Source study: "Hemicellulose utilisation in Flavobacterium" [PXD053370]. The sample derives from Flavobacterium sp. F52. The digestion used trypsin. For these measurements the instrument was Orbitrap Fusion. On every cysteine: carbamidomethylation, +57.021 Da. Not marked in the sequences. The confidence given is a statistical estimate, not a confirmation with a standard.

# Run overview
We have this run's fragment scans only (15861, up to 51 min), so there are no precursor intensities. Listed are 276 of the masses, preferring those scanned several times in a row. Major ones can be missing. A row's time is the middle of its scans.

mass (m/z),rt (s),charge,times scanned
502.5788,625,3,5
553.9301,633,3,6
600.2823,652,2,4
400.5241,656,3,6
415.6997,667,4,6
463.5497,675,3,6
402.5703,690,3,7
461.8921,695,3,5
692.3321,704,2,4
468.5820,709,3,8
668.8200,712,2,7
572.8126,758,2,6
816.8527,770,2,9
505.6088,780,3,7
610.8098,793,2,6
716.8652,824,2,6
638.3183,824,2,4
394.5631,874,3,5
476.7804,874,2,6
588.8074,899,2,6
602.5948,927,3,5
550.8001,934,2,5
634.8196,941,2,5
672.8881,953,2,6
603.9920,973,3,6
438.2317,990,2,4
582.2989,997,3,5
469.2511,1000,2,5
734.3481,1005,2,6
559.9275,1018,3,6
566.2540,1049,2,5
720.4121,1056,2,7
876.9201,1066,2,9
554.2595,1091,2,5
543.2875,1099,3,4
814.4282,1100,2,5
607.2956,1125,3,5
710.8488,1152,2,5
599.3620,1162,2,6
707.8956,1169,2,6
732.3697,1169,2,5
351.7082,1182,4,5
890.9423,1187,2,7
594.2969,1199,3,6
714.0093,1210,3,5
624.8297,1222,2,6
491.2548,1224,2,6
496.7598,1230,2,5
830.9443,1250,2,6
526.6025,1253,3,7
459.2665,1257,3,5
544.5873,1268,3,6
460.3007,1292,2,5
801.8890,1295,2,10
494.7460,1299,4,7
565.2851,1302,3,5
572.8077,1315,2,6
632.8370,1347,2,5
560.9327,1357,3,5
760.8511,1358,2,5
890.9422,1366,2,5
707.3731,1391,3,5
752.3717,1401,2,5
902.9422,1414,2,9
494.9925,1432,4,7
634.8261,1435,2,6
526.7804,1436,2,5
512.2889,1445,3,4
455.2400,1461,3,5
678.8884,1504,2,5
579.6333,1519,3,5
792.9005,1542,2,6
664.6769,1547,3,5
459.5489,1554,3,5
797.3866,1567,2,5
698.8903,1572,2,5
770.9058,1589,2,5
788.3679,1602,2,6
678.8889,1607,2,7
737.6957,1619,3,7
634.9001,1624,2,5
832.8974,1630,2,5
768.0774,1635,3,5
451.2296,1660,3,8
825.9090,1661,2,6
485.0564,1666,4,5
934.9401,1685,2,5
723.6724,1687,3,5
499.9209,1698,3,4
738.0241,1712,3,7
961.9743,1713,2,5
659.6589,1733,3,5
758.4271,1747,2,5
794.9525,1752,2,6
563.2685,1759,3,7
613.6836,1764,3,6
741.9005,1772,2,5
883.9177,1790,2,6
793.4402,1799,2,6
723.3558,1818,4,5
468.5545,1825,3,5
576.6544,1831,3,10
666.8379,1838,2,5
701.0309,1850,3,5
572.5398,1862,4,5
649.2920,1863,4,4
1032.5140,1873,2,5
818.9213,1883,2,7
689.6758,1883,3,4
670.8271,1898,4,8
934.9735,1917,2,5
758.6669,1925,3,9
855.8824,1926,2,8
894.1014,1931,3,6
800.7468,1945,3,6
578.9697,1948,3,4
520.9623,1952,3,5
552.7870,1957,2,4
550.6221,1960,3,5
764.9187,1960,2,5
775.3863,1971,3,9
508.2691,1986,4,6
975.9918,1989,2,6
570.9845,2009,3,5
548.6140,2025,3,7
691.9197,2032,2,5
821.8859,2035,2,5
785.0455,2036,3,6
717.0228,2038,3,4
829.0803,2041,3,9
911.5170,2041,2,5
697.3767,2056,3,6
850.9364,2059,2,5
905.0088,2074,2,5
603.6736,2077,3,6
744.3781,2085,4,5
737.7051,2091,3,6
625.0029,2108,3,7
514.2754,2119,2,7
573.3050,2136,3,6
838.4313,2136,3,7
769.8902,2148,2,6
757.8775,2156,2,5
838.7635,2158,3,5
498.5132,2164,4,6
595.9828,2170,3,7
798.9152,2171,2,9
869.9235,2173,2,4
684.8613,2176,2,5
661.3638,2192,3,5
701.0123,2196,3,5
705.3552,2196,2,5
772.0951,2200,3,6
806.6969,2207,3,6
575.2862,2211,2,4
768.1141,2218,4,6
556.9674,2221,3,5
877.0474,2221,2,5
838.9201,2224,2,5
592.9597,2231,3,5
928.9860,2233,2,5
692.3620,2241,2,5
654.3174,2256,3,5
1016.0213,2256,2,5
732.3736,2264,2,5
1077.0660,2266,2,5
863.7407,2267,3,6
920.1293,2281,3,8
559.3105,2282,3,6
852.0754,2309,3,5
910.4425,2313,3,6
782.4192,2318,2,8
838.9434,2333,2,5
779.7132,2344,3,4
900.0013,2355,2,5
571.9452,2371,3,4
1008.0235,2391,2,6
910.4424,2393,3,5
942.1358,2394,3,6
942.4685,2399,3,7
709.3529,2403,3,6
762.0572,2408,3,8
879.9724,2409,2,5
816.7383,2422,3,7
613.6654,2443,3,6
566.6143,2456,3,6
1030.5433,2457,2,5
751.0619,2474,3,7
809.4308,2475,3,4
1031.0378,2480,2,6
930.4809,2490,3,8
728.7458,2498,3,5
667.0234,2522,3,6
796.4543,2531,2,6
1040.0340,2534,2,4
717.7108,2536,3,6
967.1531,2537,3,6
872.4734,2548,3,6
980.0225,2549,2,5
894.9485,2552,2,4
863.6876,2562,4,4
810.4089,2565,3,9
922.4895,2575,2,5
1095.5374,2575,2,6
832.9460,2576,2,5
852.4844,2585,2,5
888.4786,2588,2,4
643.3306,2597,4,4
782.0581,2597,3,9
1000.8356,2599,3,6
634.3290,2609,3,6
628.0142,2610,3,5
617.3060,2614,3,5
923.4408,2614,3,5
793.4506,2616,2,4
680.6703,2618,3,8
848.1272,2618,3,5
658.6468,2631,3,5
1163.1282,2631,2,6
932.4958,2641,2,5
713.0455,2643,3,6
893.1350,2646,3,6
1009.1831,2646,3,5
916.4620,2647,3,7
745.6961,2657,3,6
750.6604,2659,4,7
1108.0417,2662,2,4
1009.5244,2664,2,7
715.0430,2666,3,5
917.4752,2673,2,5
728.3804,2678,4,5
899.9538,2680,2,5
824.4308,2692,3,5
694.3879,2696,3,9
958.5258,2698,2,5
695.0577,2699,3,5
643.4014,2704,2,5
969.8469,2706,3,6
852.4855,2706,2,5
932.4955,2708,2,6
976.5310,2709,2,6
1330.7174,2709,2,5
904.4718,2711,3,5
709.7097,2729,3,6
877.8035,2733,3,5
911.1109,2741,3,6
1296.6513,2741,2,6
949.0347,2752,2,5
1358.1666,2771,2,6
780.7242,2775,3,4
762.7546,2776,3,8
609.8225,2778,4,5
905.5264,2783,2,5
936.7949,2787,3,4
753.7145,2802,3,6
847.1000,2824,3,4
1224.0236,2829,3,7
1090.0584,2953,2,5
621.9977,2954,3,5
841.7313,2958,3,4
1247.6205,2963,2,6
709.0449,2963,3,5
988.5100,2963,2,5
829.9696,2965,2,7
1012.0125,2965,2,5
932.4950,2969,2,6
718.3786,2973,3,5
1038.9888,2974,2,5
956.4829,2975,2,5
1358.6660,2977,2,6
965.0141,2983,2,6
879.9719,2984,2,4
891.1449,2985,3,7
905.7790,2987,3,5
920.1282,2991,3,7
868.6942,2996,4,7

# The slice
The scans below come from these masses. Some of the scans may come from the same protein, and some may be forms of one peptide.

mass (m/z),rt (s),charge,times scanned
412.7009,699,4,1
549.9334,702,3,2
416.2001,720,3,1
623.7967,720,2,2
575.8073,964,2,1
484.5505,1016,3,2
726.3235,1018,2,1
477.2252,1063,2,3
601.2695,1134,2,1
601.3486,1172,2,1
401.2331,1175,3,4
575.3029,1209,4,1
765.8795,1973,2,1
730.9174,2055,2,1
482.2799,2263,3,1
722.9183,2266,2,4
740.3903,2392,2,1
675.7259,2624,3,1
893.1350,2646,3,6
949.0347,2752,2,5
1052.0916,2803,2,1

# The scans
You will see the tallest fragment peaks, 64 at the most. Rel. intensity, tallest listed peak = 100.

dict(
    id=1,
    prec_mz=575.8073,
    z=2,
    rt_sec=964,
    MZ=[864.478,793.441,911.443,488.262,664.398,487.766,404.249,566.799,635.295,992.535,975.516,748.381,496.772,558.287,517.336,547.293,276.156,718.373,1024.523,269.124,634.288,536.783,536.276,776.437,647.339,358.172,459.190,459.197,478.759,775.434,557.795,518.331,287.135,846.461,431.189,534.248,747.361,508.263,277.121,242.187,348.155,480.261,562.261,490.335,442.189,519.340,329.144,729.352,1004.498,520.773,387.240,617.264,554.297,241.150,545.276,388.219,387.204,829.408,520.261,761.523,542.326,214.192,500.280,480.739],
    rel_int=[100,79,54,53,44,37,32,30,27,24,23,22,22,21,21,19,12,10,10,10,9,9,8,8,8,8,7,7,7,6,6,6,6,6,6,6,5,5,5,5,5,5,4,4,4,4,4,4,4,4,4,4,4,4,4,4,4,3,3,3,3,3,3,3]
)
Putative peptide: GTQAEFLKEK
Confidence: 99%
Protein: Adenylate kinase (adk_2, A0AAC9CZL4, Flavobacterium anhuiense)
Peak labels:
864.478,y7
793.441,y6
488.262,y8-NH3^2+
664.398,y5
487.766,y8-H2O^2+
404.249,y3
566.799,precursor-H2O^2+
992.535,y8
975.516,y8-NH3
496.772,y8^2+
517.336,y4
547.293,y9^2+
276.156,y2
269.124,b3-H2O
634.288,b6
358.172,b4
775.434,y6-H2O
287.135,b3
846.461,y7-H2O
747.361,b7
242.187,int. LK
348.155,int. AEF
329.144,int. QAE
729.352,b7-H2O
1004.498,b9
388.219,y6-H2O^2+
214.192,int. LK-CO

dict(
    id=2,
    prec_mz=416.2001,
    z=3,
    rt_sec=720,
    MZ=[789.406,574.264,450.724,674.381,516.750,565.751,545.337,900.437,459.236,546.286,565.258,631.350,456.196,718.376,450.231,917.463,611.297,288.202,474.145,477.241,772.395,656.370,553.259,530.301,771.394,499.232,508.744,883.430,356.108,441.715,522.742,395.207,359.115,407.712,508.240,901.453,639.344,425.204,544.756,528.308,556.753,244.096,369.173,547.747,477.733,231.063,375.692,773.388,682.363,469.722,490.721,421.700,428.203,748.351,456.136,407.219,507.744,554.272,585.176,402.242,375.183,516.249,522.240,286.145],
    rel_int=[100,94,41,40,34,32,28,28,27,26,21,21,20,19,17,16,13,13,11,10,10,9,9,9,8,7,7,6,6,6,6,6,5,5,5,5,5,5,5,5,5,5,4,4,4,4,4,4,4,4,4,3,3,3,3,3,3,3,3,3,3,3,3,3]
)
Putative peptide: VDDQDEEKIR
Confidence: 99%
Protein: Adenylate kinase (adk_2, A0AAC9CZL4, Flavobacterium anhuiense)
Peak labels:
789.406,y6
574.264,y9^2+
450.724,y7-NH3^2+
674.381,y5
516.750,y8^2+
565.751,y9-NH3^2+
545.337,y4
900.437,y7-NH3
459.236,y7^2+
565.258,y9-H2O^2+
450.231,y7-H2O^2+
917.463,y7
288.202,y2
474.145,int. DDQD
656.370,y5-H2O
771.394,y6-H2O
508.744,y8-NH3^2+ 13C
395.207,y6^2+
508.240,y8-NH3^2+
528.308,y4-NH3
231.063,int. DD
507.744,y8-H2O^2+

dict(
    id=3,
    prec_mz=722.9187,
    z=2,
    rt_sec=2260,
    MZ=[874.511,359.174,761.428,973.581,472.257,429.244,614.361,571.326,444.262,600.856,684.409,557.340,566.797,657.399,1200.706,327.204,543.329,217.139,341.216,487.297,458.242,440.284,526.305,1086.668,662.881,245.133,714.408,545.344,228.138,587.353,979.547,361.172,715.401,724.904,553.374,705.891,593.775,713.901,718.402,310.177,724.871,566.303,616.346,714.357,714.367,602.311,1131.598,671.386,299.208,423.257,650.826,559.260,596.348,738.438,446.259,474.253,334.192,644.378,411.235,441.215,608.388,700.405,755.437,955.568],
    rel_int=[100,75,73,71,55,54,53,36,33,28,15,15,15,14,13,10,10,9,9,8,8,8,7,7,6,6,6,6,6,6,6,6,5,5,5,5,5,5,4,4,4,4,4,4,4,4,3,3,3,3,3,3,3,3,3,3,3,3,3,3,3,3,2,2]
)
Putative peptide: MINIVLFGKPGAGK
Confidence: 99%
Protein: Adenylate kinase (adk_2, A0AAC9CZL4, Flavobacterium anhuiense)
Peak labels:
874.511,y9
359.174,b3
761.428,y8
973.581,y10
472.257,b4
429.244,y5
614.361,y7
571.326,b5
444.262,a4
600.856,y12^2+
684.409,b6
557.340,y6
657.399,y13^2+
1200.706,y12
327.204,int. NIV
543.329,a5
217.139,a2
341.216,int. INI
487.297,y10^2+
440.284,int. INIV
1086.668,y11
245.133,b2
714.408,precursor-NH3^2+

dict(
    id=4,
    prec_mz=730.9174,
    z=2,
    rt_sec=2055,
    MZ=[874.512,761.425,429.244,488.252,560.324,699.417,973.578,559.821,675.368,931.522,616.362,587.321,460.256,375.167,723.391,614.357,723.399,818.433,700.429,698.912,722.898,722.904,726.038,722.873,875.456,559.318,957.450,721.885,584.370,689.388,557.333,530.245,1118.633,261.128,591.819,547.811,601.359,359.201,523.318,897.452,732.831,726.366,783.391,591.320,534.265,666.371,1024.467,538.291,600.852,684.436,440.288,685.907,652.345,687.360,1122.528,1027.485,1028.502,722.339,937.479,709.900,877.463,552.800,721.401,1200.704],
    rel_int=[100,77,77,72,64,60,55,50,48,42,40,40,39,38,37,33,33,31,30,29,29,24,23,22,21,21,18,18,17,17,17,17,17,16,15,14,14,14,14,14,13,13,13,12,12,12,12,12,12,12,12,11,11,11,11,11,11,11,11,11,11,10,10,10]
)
Relative to scan 3, this peptide measures about 16.00 Da heavier. The peaks in common include scan 3's y5, y6, y7, y8, y9, y10, y12 and y12^2+. Moved by the same mass: scan 3's b2 to 261.128, b3 to 375.167, b4 to 488.252, b5 to 587.321.
Putative peptide: M(+15.99)INIVLFGKPGAGK
Confidence: 99%
Protein: Adenylate kinase (adk_2, A0AAC9CZL4, Flavobacterium anhuiense)
Peak labels:
874.512,y9
761.425,y8
429.244,y5
488.252,b4
973.578,y10
587.321,b5
460.256,a4
375.167,b3
614.357,y7
698.912,precursor-CH4SO^2+
557.333,y6
261.128,b2
601.359,y12^2+ 13C
523.318,b5-CH4SO
600.852,y12^2+
440.288,int. INIV
1200.704,y12

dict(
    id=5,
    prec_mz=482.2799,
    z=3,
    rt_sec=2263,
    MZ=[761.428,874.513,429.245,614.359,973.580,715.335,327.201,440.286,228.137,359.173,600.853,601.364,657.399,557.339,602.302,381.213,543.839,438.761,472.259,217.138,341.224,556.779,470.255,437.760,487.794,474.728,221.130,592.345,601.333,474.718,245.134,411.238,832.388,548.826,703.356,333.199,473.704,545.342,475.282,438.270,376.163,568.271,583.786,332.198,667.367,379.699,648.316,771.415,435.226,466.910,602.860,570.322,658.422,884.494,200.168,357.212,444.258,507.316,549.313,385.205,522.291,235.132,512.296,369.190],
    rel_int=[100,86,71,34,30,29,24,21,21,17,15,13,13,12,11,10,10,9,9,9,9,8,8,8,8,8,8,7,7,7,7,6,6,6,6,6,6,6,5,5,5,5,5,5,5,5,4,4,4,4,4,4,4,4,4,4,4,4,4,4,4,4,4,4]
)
The same neutral mass as scan 3, at another charge and at about the same time. Shared peaks include that scan's y5, y6, y7, y8, y9, y10, y12^2+ and y13^2+.
Putative peptide: MINIVLFGKPGAGK
Confidence: 99%
Protein: Adenylate kinase (adk_2, A0AAC9CZL4, Flavobacterium anhuiense)
Peak labels:
761.428,y8
874.513,y9
429.245,y5
614.359,y7
973.580,y10
327.201,int. NIV
440.286,int. INIV
359.173,b3
600.853,y12^2+
657.399,y13^2+
557.339,y6
381.213,y8^2+
543.839,y11^2+
472.259,b4
217.138,a2
437.760,y9^2+
592.345,y12-NH3^2+
245.134,b2
332.198,y4

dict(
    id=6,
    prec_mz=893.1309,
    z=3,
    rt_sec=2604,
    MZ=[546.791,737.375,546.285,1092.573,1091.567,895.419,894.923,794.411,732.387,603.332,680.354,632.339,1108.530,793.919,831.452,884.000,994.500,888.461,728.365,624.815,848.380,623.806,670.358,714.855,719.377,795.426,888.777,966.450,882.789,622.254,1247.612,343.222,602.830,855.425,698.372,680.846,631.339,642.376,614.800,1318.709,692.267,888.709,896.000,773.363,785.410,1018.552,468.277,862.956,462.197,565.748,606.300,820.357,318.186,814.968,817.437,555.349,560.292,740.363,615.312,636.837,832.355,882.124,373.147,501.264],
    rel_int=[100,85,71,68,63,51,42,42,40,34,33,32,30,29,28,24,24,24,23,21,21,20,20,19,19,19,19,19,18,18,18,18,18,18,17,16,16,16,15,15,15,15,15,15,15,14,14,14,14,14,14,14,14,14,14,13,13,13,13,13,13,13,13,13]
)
Putative peptide: AKIELSSSAETEINLPYVTATASGPK
Confidence: 90%
Peak labels:
737.375,b14^2+
546.285,y11^2+
1092.573,y11 13C
1091.567,y11
732.387,y8
680.354,b13^2+
793.919,b15^2+
831.452,y9
728.365,b14-H2O^2+
623.806,b12^2+
602.830,y12^2+
631.339,y7
642.376,b6
614.800,b12-H2O^2+
1318.709,y13
785.410,b15-NH3^2+
555.349,b5

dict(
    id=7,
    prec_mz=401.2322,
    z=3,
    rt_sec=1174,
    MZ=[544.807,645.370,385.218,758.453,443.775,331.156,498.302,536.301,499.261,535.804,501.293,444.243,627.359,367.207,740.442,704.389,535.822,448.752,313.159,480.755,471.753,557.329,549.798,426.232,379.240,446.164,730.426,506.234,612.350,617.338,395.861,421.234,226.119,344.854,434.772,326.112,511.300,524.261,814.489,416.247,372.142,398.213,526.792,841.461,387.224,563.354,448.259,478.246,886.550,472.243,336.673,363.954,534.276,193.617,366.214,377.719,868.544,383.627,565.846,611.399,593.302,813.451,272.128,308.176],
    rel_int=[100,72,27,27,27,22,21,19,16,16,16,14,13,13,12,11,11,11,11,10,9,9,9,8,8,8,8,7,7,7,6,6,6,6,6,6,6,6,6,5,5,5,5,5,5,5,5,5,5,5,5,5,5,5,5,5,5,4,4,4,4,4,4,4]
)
Putative peptide: LSDKIFIHTK
Confidence: 90%
Protein: Acyl-CoA thioester hydrolase (SAMN02927916_1303, A0ABY0LGP4, Flavobacterium anhuiense)
Peak labels:
544.807,y9^2+
645.370,y5
385.218,y3
758.453,y6
443.775,y7^2+
498.302,y4
536.301,y9-H2O^2+ 13C
535.804,y9-H2O^2+
501.293,y8^2+
444.243,b4
627.359,y5-H2O
367.207,y3-H2O
740.442,y6-H2O
704.389,b6
557.329,b5
426.232,b4-H2O
434.772,y7-H2O^2+
511.300,int. IFIH
416.247,a4
886.550,y7
868.544,y7-H2O

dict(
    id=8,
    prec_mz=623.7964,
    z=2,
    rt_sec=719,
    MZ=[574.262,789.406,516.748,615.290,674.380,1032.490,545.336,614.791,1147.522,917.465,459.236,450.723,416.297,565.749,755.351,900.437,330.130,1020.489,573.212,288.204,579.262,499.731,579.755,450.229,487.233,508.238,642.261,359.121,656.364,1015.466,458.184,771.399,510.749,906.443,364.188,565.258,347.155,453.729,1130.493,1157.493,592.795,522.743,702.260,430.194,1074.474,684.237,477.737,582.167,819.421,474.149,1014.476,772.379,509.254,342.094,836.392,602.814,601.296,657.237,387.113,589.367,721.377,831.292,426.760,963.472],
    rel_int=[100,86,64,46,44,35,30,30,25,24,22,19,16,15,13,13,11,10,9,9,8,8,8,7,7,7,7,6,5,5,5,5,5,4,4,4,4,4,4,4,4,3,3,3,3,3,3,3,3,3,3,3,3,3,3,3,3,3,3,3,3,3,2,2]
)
The same neutral mass as scan 2, in a different charge state and at about the same time. The peaks in common include scan 2's y2, y4, y5, y6, y7, y7^2+, y8^2+ and y9^2+.
Putative peptide: VDDQDEEKIR
Confidence: 99%
Protein: Adenylate kinase (adk_2, A0AAC9CZL4, Flavobacterium anhuiense)
Peak labels:
574.262,y9^2+
789.406,y6
516.748,y8^2+
615.290,precursor-NH3^2+
674.380,y5
1032.490,y8
545.336,y4
614.791,precursor-H2O^2+
1147.522,y9
917.465,y7
459.236,y7^2+
450.723,y7-NH3^2+
416.297,y3
565.749,y9-NH3^2+
900.437,y7-NH3
330.130,b3
573.212,b5
288.204,y2
450.229,y7-H2O^2+
508.238,y8-NH3^2+
656.364,y5-H2O
1015.466,y8-NH3
458.184,b4
771.399,y6-H2O
565.258,y9-H2O^2+
1130.493,y9-NH3
702.260,b6
430.194,a4
684.237,b6-H2O
1014.476,y8-H2O
772.379,y6-NH3
831.292,b7

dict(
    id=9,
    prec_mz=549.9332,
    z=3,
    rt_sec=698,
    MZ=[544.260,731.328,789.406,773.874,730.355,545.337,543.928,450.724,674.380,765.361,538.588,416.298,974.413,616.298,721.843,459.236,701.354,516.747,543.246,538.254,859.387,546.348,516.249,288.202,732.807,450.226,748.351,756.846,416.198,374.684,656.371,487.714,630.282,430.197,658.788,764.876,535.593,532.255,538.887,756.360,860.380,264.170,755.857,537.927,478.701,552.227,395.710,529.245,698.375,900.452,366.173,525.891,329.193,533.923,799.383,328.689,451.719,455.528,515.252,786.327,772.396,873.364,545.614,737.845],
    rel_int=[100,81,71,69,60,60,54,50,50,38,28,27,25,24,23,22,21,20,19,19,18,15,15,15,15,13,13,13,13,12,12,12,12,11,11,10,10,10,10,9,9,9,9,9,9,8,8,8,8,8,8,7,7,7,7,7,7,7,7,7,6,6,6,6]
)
Relative to scan 2, this peptide measures about 401.20 Da heavier. The peaks in common include that scan's y2, y4, y5, y6, y7^2+ and y8^2+.
Putative peptide: TSGRVDDQDEEKIR
Confidence: 99%
Protein: Adenylate kinase (adk_2, A0AAC9CZL4, Flavobacterium anhuiense)
Peak labels:
544.260,precursor-NH3^3+
731.328,b7
789.406,y6
773.874,y13^2+
730.355,y12^2+
545.337,y4
543.928,precursor-H2O^3+
450.724,y7-NH3^2+
674.380,y5
765.361,y13-NH3^2+
416.298,y3
974.413,b9
616.298,b6
721.843,y12-NH3^2+
459.236,y7^2+
516.747,y8^2+
859.387,b8
516.249,y13^3+
288.202,y2
450.226,y7-H2O^2+
656.371,y5-H2O
487.714,b9^2+
430.197,b8^2+
764.876,y13-H2O^2+
264.170,y4-H2O^2+
478.701,b9-H2O^2+
552.227,b10^2+
328.689,y5-H2O^2+

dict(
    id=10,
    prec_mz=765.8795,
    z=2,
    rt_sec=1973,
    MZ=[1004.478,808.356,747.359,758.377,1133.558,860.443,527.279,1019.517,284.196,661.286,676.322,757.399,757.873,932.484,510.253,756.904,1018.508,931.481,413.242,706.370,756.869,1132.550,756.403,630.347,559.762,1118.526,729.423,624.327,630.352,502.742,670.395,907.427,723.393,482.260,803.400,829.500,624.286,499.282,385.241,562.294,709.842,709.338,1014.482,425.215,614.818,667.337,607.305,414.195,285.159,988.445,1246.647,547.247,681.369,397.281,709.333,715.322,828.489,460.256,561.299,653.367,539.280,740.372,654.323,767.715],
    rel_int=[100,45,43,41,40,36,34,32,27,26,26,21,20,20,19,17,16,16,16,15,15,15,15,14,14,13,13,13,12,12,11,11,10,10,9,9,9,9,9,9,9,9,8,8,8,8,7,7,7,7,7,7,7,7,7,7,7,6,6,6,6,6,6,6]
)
Putative peptide: LGLENPVFNDEQR
Confidence: 99%
Protein: NAD(P)-binding domain-containing protein (SAMN02927916_3046, A0ABY0LVT3, Flavobacterium anhuiense)
Peak labels:
1004.478,y8
808.356,y6
527.279,b5
284.196,b3
661.286,y5
510.253,b5-NH3
413.242,b4
706.370,b7-NH3
756.869,precursor-H2O^2+
559.762,y9^2+
1118.526,y9
624.327,b6
502.742,y8^2+
907.427,y7
723.393,b7
624.286,y10^2+
499.282,a5
385.241,a4
709.842,y12^2+ 13C
709.338,y12^2+
607.305,b6-NH3
414.195,int. GLEN
547.247,y4
Further peaks fit a co-eluting peptide: GLLINSAIADTQANK [z=2] - b4 397.281, y5 561.299, y6 676.322, y7 747.359, y8 860.443, y9 931.481, y10 1018.508, y11 1132.550

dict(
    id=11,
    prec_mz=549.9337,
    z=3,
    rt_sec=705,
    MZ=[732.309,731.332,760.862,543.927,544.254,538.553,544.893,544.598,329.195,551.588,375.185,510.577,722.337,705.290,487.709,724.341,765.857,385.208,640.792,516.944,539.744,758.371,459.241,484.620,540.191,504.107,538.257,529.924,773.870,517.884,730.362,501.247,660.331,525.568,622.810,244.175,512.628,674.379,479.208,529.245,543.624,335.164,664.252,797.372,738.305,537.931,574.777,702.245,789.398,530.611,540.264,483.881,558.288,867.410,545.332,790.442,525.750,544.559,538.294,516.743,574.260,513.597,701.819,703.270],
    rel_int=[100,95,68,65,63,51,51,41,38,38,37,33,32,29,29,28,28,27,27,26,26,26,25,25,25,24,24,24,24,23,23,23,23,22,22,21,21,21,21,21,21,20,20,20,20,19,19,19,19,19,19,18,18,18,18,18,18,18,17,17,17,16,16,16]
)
The same precursor as scan 9 and at about the same time. The peaks in common include that scan's b9^2+, y4, y5, y6, y7^2+, y8^2+, y12^2+ and y13^2+.
Putative peptide: TSGRVDDQDEEKIR
Confidence: 99%
Protein: Adenylate kinase (adk_2, A0AAC9CZL4, Flavobacterium anhuiense)
Peak labels:
731.332,b7
543.927,precursor-H2O^3+
544.254,precursor-NH3^3+
487.709,b9^2+
459.241,y7^2+
773.870,y13^2+
730.362,y12^2+
674.379,y5
479.208,b9-NH3^2+
789.398,y6
545.332,y4
516.743,y8^2+
574.260,y9^2+

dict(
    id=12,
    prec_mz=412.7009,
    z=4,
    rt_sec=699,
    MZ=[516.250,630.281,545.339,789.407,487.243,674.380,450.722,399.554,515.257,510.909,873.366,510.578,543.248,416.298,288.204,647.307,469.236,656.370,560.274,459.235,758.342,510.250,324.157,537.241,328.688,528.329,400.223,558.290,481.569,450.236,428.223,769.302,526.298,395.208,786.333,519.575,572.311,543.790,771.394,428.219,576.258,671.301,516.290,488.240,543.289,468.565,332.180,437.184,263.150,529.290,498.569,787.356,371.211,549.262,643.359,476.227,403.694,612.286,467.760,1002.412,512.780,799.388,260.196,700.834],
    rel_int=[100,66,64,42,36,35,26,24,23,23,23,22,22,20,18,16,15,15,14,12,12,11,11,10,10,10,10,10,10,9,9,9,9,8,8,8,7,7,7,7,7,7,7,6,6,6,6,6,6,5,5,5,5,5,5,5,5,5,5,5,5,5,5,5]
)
The same neutral mass as scan 9, in a different charge state and at about the same time. The peaks in common include scan 9's y2, y3, y4, y5, y6, y7^2+ and y13^3+.
Putative peptide: TSGRVDDQDEEKIR
Confidence: 99%
Protein: Adenylate kinase (adk_2, A0AAC9CZL4, Flavobacterium anhuiense)
Peak labels:
516.250,y13^3+
545.339,y4
789.407,y6
487.243,y12^3+
674.380,y5
450.722,y7-NH3^2+
416.298,y3
288.204,y2
656.370,y5-H2O
459.235,y7^2+
328.688,y5-H2O^2+
450.236,y7-H2O^2+
428.223,int. GRVD
395.208,y6^2+
771.394,y6-H2O

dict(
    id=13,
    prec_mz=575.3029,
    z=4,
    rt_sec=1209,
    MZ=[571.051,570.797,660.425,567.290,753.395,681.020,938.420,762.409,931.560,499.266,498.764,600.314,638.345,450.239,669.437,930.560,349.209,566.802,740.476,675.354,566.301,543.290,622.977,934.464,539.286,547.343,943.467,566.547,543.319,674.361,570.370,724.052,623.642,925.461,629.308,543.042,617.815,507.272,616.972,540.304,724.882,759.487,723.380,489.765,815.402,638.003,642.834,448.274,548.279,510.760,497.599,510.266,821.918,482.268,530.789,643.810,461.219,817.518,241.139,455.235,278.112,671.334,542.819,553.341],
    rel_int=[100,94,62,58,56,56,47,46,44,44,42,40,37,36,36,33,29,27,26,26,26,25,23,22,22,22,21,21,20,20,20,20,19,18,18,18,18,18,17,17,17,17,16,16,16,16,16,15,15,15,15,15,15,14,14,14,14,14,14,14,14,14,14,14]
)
Putative peptide: EKELVGHGTLTHPHGFGSPIGK
Confidence: 99%
Protein: Phenylalanine 4-monooxygenase (NU08_1238, A0A444W120, Flavobacterium anhuiense)
Peak labels:
571.051,precursor-NH3^4+
570.797,precursor-H2O^4+
567.290,y11^2+
753.395,y15^2+
681.020,y20^3+
762.409,y8
499.266,y10^2+ 13C
498.764,y10^2+
600.314,y18^3+
638.345,b6-H2O
450.239,y9^2+
543.290,y21^4+ 13C
934.464,b9-NH3
674.361,y13^2+
543.042,y21^4+
617.815,y12^2+
540.304,y6-H2O
724.882,y14^2+
489.765,y10-H2O^2+
638.003,y19^3+
642.834,b12-H2O^2+
548.279,y16^3+
821.918,y16^2+
482.268,b4-H2O

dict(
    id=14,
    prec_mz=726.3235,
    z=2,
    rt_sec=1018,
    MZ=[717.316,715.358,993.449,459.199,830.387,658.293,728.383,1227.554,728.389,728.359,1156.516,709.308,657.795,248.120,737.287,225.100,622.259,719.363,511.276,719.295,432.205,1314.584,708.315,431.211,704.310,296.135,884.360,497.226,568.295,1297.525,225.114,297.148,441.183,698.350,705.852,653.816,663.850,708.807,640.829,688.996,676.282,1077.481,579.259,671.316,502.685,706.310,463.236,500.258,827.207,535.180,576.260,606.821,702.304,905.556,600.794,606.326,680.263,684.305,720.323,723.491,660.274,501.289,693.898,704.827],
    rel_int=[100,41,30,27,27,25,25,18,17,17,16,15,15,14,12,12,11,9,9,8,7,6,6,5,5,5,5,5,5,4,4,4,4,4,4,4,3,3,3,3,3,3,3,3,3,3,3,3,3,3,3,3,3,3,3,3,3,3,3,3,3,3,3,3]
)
Putative peptide: HSAYYDFGAQHR
Confidence: 99%
Protein: Acyl-CoA thioester hydrolase (SAMN02927916_1303, A0ABY0LGP4, Flavobacterium anhuiense)
Peak labels:
717.316,precursor-H2O^2+
715.358,y6
993.449,y8
459.199,b4
830.387,y7
1227.554,y10
1156.516,y9
657.795,y11^2+
737.287,b6
225.100,b2
622.259,b5
511.276,y4
1314.584,y11
296.135,b3
884.360,b7
497.226,y8^2+
568.295,y5
441.183,b4-H2O

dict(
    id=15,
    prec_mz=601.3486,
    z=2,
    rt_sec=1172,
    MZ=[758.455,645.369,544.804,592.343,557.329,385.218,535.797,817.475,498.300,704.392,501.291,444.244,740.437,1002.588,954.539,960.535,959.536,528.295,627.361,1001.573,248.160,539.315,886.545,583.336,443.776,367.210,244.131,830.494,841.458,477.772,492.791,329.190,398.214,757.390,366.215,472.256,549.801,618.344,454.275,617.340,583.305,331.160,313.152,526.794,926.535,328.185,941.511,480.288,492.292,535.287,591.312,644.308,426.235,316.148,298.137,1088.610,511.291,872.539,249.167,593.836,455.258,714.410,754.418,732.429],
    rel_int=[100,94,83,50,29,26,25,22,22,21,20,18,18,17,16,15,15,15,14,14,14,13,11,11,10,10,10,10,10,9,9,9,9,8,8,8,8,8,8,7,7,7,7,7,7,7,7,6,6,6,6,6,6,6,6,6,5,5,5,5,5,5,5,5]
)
Same neutral mass as scan 7, at another charge and at about the same time. Recurring here: scan 7's y3, y4, y5, y6, y7, y7^2+, y8^2+ and y9^2+.
Putative peptide: LSDKIFIHTK
Confidence: 99%
Protein: Acyl-CoA thioester hydrolase (SAMN02927916_1303, A0ABY0LGP4, Flavobacterium anhuiense)
Peak labels:
758.455,y6
645.369,y5
544.804,y9^2+
592.343,precursor-H2O^2+
557.329,b5
385.218,y3
535.797,y9-H2O^2+
817.475,b7
498.300,y4
704.392,b6
501.291,y8^2+
444.244,b4
740.437,y6-H2O
954.539,b8
528.295,b9^2+
627.361,y5-H2O
1001.573,y8
248.160,y2
539.315,b5-H2O
886.545,y7
443.776,y7^2+
367.210,y3-H2O
477.772,b8^2+
398.214,int. FIH
331.160,int. SDK
313.152,int. SDK-H2O
926.535,a8
480.288,y4-H2O
492.292,y8-H2O^2+
426.235,b4-H2O
316.148,b3
298.137,b3-H2O
1088.610,y9

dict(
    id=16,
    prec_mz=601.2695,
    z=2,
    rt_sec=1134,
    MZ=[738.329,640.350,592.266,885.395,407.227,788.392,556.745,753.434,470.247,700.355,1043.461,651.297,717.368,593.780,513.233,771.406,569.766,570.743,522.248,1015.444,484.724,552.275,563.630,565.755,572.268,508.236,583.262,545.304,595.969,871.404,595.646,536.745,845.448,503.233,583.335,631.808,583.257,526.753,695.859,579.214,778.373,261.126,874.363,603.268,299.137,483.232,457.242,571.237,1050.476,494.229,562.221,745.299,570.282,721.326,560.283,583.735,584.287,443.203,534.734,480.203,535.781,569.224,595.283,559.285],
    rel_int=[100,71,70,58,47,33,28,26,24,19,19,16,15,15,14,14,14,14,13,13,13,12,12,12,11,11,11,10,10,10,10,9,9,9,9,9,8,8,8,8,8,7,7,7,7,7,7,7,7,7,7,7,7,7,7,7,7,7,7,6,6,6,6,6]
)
Putative peptide: ASGTFSEDPYK
Confidence: 99%
Peak labels:
738.329,y6
592.266,precursor-H2O^2+
885.395,y7
407.227,y3
556.745,y10-H2O^2+
1043.461,y9
651.297,y5
513.233,y9-H2O^2+
522.248,y4
484.724,y8-H2O^2+
565.755,y10^2+
874.363,b9-H2O
299.137,b4-H2O
443.203,y7^2+

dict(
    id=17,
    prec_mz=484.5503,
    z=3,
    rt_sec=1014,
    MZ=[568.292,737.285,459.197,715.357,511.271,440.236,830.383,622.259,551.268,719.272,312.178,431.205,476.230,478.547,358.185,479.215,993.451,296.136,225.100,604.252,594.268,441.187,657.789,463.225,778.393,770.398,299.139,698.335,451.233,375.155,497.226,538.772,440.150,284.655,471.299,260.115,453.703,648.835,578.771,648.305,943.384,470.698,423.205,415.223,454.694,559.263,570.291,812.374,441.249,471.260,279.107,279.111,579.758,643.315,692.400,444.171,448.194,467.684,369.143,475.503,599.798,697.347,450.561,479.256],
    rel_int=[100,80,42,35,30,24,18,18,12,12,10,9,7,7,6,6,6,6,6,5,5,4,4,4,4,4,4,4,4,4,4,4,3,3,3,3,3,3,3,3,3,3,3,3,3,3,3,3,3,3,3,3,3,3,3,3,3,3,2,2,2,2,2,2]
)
The same neutral mass as scan 14, at another charge and at about the same time. Recurring here: scan 14's b6, y4, y5, y6, y7, y8, y8^2+ and y11^2+.
Putative peptide: HSAYYDFGAQHR
Confidence: 99%
Protein: Acyl-CoA thioester hydrolase (SAMN02927916_1303, A0ABY0LGP4, Flavobacterium anhuiense)
Peak labels:
568.292,y5
737.285,b6
459.197,b4
715.357,y6
511.271,y4
440.236,y3
830.383,y7
622.259,b5
551.268,y5-NH3
719.272,b6-H2O
312.178,y2
431.205,a4
478.547,precursor-H2O^3+
358.185,y6^2+
993.451,y8
296.136,b3
225.100,b2
604.252,b5-H2O
594.268,a5
441.187,b4-H2O
657.789,y11^2+
698.335,y6-NH3
497.226,y8^2+
284.655,y5^2+
578.771,y9^2+
423.205,y3-NH3
812.374,y7-H2O
369.143,b6^2+

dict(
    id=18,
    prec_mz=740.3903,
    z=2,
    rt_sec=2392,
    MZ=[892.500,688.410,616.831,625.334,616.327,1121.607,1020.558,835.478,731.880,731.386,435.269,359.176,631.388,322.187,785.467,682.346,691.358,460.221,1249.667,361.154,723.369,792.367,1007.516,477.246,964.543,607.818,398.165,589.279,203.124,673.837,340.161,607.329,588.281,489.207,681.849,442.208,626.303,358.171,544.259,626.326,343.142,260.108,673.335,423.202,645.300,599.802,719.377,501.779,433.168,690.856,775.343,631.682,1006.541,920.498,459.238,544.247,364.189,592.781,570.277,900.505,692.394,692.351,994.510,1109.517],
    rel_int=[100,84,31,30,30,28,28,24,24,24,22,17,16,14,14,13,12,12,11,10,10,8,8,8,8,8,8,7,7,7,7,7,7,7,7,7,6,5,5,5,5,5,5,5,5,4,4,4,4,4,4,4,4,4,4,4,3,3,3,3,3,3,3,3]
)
Putative peptide: VMQTQGFGPVLFR
Confidence: 99%
Protein: Acyl-CoA thioester hydrolase (SAMN02927916_1303, A0ABY0LGP4, Flavobacterium anhuiense)
Peak labels:
892.500,y8
688.410,y6
616.831,y11-H2O^2+ 13C
625.334,y11^2+
616.327,y11-H2O^2+
1121.607,y10
1020.558,y9
835.478,y7
731.880,precursor-NH3^2+
731.386,precursor-H2O^2+
435.269,y3
359.176,b3
631.388,y5
322.187,y2
682.346,y12-NH3^2+
460.221,b4
1249.667,y11
361.154,int. MQT
792.367,b7
340.161,int. QTQ-H2O
588.281,b5
489.207,int. MQTQ
681.849,y12-H2O^2+
442.208,b4-H2O
358.171,int. QTQ
343.142,int. MQT-H2O
645.300,b6
690.856,y12^2+
775.343,b7-NH3

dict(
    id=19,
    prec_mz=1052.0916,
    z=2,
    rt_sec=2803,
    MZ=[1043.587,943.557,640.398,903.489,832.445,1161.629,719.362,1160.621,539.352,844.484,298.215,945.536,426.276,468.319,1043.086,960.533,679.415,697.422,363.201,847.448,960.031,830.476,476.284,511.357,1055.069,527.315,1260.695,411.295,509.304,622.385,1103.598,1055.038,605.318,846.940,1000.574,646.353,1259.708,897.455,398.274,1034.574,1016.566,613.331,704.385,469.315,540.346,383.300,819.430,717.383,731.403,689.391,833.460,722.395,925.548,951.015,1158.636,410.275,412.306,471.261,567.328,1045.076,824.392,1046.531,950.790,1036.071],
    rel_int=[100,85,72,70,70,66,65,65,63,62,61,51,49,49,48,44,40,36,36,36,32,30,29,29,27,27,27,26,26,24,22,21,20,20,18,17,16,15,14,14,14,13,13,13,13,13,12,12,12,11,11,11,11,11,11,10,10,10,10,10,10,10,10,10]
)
Putative peptide: IALIGATGFVGSAILNELADR with an M+2 precursor
Confidence: 50%
Other possibilities: IAIIGATGFVGSAILNELADR with an M+2 precursor (confidence 50%)
Protein: NAD(P)-binding domain-containing protein (SAMN02927916_3046, A0ABY0LVT3, Flavobacterium anhuiense)
Peak labels for the first candidate:
943.557,b10
640.398,b7
539.352,b6
844.484,b9
298.215,b3
468.319,b5
679.415,b8-H2O
697.422,b8
511.357,a6
411.295,b4
622.385,b7-H2O
1000.574,b11
383.300,a4
731.403,y14^2+
722.395,y14-H2O^2+
925.548,b10-H2O
1158.636,b13

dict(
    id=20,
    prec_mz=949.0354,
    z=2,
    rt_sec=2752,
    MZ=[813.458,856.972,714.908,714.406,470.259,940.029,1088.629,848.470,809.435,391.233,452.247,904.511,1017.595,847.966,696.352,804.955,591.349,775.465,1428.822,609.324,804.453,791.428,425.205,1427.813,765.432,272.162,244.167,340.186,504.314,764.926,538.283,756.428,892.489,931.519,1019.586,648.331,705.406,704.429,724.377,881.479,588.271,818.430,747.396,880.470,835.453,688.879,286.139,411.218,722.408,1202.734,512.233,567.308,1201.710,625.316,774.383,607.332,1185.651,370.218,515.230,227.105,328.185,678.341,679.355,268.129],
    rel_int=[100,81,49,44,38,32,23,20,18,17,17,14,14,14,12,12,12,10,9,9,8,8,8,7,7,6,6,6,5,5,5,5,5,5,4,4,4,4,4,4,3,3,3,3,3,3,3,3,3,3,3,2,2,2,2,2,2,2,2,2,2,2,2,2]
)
Putative peptide: LASPTPEIAIEALSIFPK
Confidence: 99%
Protein: Acyl-CoA thioester hydrolase (SAMN02927916_1303, A0ABY0LGP4, Flavobacterium anhuiense)
Peak labels:
813.458,y15^2+
856.972,y16^2+
714.908,y13^2+ 13C
714.406,y13^2+
470.259,b5
940.029,precursor-H2O^2+
1088.629,y10
848.470,y16-H2O^2+ 13C
809.435,b8
391.233,y3
452.247,b5-H2O
904.511,y8
1017.595,y9
847.966,y16-H2O^2+
696.352,b7
804.955,y15-H2O^2+ 13C
591.349,y5
775.465,y7
1428.822,y13 13C
609.324,int. PTPEIA
804.453,y15-H2O^2+
791.428,b8-H2O
1427.813,y13
765.432,y14^2+ 13C
272.162,b3
244.167,y2
340.186,int. PEI
504.314,y4
764.926,y14^2+
538.283,int. PTPEI
892.489,y17^2+
705.406,y13-H2O^2+
704.429,y6
880.470,b9
286.139,int. SPT
411.218,int. PEIA
567.308,b6
1201.710,y11
678.341,b7-H2O
268.129,int. SPT-H2O

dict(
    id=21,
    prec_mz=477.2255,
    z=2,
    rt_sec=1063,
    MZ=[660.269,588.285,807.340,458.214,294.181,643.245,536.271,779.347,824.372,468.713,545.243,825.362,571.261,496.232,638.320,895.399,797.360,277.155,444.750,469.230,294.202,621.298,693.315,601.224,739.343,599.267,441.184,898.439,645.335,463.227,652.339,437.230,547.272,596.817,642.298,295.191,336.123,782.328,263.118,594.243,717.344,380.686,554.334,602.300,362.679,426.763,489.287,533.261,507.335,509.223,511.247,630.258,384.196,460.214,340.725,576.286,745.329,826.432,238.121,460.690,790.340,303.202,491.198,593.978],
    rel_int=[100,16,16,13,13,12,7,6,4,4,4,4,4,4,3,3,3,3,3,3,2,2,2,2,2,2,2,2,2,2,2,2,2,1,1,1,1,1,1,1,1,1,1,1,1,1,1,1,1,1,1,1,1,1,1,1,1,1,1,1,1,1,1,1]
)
Putative peptide: RWDSDFK
Confidence: 95%
Protein: Oxidoreductase YvaA (yvaA, A0AAC9CYZ2, Flavobacterium anhuiense)
Peak labels:
660.269,b5
807.340,b6
458.214,b3
294.181,y2
643.245,b5-NH3
779.347,y6-H2O
468.713,precursor-NH3^2+
545.243,b4
496.232,y4
797.360,y6
277.155,y2-NH3
441.184,b3-NH3
594.243,y5-NH3

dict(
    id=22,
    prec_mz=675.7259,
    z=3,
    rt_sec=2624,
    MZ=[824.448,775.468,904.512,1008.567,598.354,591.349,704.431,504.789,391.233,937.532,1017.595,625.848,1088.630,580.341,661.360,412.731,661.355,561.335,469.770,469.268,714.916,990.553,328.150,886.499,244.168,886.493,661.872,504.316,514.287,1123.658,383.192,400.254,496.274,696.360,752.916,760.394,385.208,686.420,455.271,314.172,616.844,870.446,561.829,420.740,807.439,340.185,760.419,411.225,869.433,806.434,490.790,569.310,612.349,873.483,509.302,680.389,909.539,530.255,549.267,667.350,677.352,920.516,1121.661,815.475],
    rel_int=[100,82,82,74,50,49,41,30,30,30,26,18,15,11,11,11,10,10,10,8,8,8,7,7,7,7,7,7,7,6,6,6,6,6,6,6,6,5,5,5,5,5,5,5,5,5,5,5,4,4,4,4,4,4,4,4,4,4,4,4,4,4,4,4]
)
Compared with scan 20, the neutral mass is about 128.10 Da heavier. Shared peaks include scan 20's y3, y4, y5, y6, y7, y8, y9 and y10. Shifted by that mass: that scan's b3 to 400.254 (b4 here), b5 to 598.354 (b6 here), b7 to 824.448 (b8 here), b8 to 937.532 (b9 here), b9 to 1008.567 (b10 here).
Putative peptide: KLASPTPEIAIEALSIFPK
Confidence: 99%
Protein: Acyl-CoA thioester hydrolase (SAMN02927916_1303, A0ABY0LGP4, Flavobacterium anhuiense)
Peak labels:
824.448,b8
775.468,y7
904.512,y8
1008.567,b10
598.354,b6
591.349,y5
704.431,y6
504.789,b10^2+
391.233,y3
937.532,b9
1017.595,y9
625.848,b12^2+
1088.630,y10
580.341,b6-H2O
412.731,b8^2+
561.335,b11^2+
469.268,b9^2+
990.553,b10-H2O
328.150,int. TPE
886.499,y8-H2O
244.168,y2
504.316,y4
383.192,int. SPTP
400.254,b4
496.274,b10-NH3^2+
752.916,b15-NH3^2+
385.208,int. AIEA
686.420,y6-H2O
314.172,int. EIA
616.844,b12-H2O^2+
340.185,int. PEI
411.225,int. PEIA
806.434,b8-H2O
509.302,y9^2+
909.539,a9
1121.661,b11

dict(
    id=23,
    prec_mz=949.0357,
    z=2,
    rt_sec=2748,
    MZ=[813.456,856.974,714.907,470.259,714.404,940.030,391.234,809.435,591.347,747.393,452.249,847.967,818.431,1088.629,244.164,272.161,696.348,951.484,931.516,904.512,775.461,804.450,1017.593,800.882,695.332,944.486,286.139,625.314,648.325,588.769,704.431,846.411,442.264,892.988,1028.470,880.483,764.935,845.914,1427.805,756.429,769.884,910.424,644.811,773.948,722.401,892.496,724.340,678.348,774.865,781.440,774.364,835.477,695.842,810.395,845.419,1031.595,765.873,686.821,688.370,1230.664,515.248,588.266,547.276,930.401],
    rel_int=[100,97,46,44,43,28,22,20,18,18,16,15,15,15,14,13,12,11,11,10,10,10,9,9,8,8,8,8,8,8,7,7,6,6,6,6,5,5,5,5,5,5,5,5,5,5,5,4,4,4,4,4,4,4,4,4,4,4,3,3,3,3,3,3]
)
The same precursor as scan 20 and at about the same time. Shared peaks include scan 20's y9, y10, y13, y13^2+, y14^2+, y15^2+, y16^2+ and y17^2+.
Putative peptide: LASPTPEIAIEALSIFPK
Confidence: 99%
Protein: Acyl-CoA thioester hydrolase (SAMN02927916_1303, A0ABY0LGP4, Flavobacterium anhuiense)
Peak labels:
813.456,y15^2+
856.974,y16^2+
714.907,y13^2+ 13C
470.259,b5
714.404,y13^2+
940.030,precursor-H2O^2+
391.234,y3
809.435,b8
591.347,y5
452.249,b5-H2O
847.967,y16-H2O^2+
1088.629,y10
244.164,y2
272.161,b3
696.348,b7
904.512,y8
775.461,y7
804.450,y15-H2O^2+
1017.593,y9
286.139,int. SPT
704.431,y6
442.264,a5
880.483,b9
764.935,y14^2+
1427.805,y13
892.496,y17^2+
678.348,b7-H2O
781.440,a8

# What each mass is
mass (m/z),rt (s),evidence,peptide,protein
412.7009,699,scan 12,TSGRVDDQDEEKIR,Adenylate kinase (A0AAC9CZL4)
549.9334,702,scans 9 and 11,TSGRVDDQDEEKIR,Adenylate kinase (A0AAC9CZL4)
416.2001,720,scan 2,VDDQDEEKIR,Adenylate kinase (A0AAC9CZL4)
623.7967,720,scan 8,VDDQDEEKIR,Adenylate kinase (A0AAC9CZL4)
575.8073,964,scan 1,GTQAEFLKEK,Adenylate kinase (A0AAC9CZL4)
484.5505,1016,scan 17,HSAYYDFGAQHR,Acyl-CoA thioester hydrolase (A0ABY0LGP4)
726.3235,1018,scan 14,HSAYYDFGAQHR,Acyl-CoA thioester hydrolase (A0ABY0LGP4)
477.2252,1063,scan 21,RWDSDFK,yvaA
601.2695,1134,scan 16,ASGTFSEDPYK,-
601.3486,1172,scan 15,LSDKIFIHTK,Acyl-CoA thioester hydrolase (A0ABY0LGP4)
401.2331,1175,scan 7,LSDKIFIHTK,Acyl-CoA thioester hydrolase (A0ABY0LGP4)
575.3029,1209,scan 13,EKELVGHGTLTHPHGFGSPIGK,Phenylalanine 4-monooxygenase (A0A444W120)
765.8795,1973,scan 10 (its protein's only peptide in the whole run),LGLENPVFNDEQR,NAD(P)-binding domain-containing protein (A0ABY0LVT3) (rests on one peptide)
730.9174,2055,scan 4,M(+15.99)INIVLFGKPGAGK,Adenylate kinase (A0AAC9CZL4)
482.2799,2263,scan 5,MINIVLFGKPGAGK,Adenylate kinase (A0AAC9CZL4)
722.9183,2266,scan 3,MINIVLFGKPGAGK,Adenylate kinase (A0AAC9CZL4)
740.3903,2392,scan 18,VMQTQGFGPVLFR,Acyl-CoA thioester hydrolase (A0ABY0LGP4)
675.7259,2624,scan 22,KLASPTPEIAIEALSIFPK,Acyl-CoA thioester hydrolase (A0ABY0LGP4)
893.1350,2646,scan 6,AKIELSSSAETEINLPYVTATASGPK,-
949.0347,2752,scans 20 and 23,LASPTPEIAIEALSIFPK,Acyl-CoA thioester hydrolase (A0ABY0LGP4)
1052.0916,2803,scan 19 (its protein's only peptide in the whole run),IALIGATGFVGSAILNELADR with an M+2 precursor (I or L uncertain),NAD(P)-binding domain-containing protein (A0ABY0LVT3) (rests on one peptide)

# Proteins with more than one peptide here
- Scans 1, 2, 3, 4, 5, 8, 9, 11 and 12: 4 peptides of Adenylate kinase (adk_2, A0AAC9CZL4, Flavobacterium anhuiense). These scans cover residues 1-24 and 131-144 of its 190 residues.
- Scans 7, 14, 15, 17, 18, 20, 22 and 23: 5 peptides of Acyl-CoA thioester hydrolase (SAMN02927916_1303, A0ABY0LGP4, Flavobacterium anhuiense). These scans cover residues 23-34, 47-59, 70-79 and 120-138 of its 145 residues.
- Scans 10 and 19: 2 peptides of NAD(P)-binding domain-containing protein (SAMN02927916_3046, A0ABY0LVT3, Flavobacterium anhuiense). These scans cover residues 3-23 and 171-183 of its 213 residues.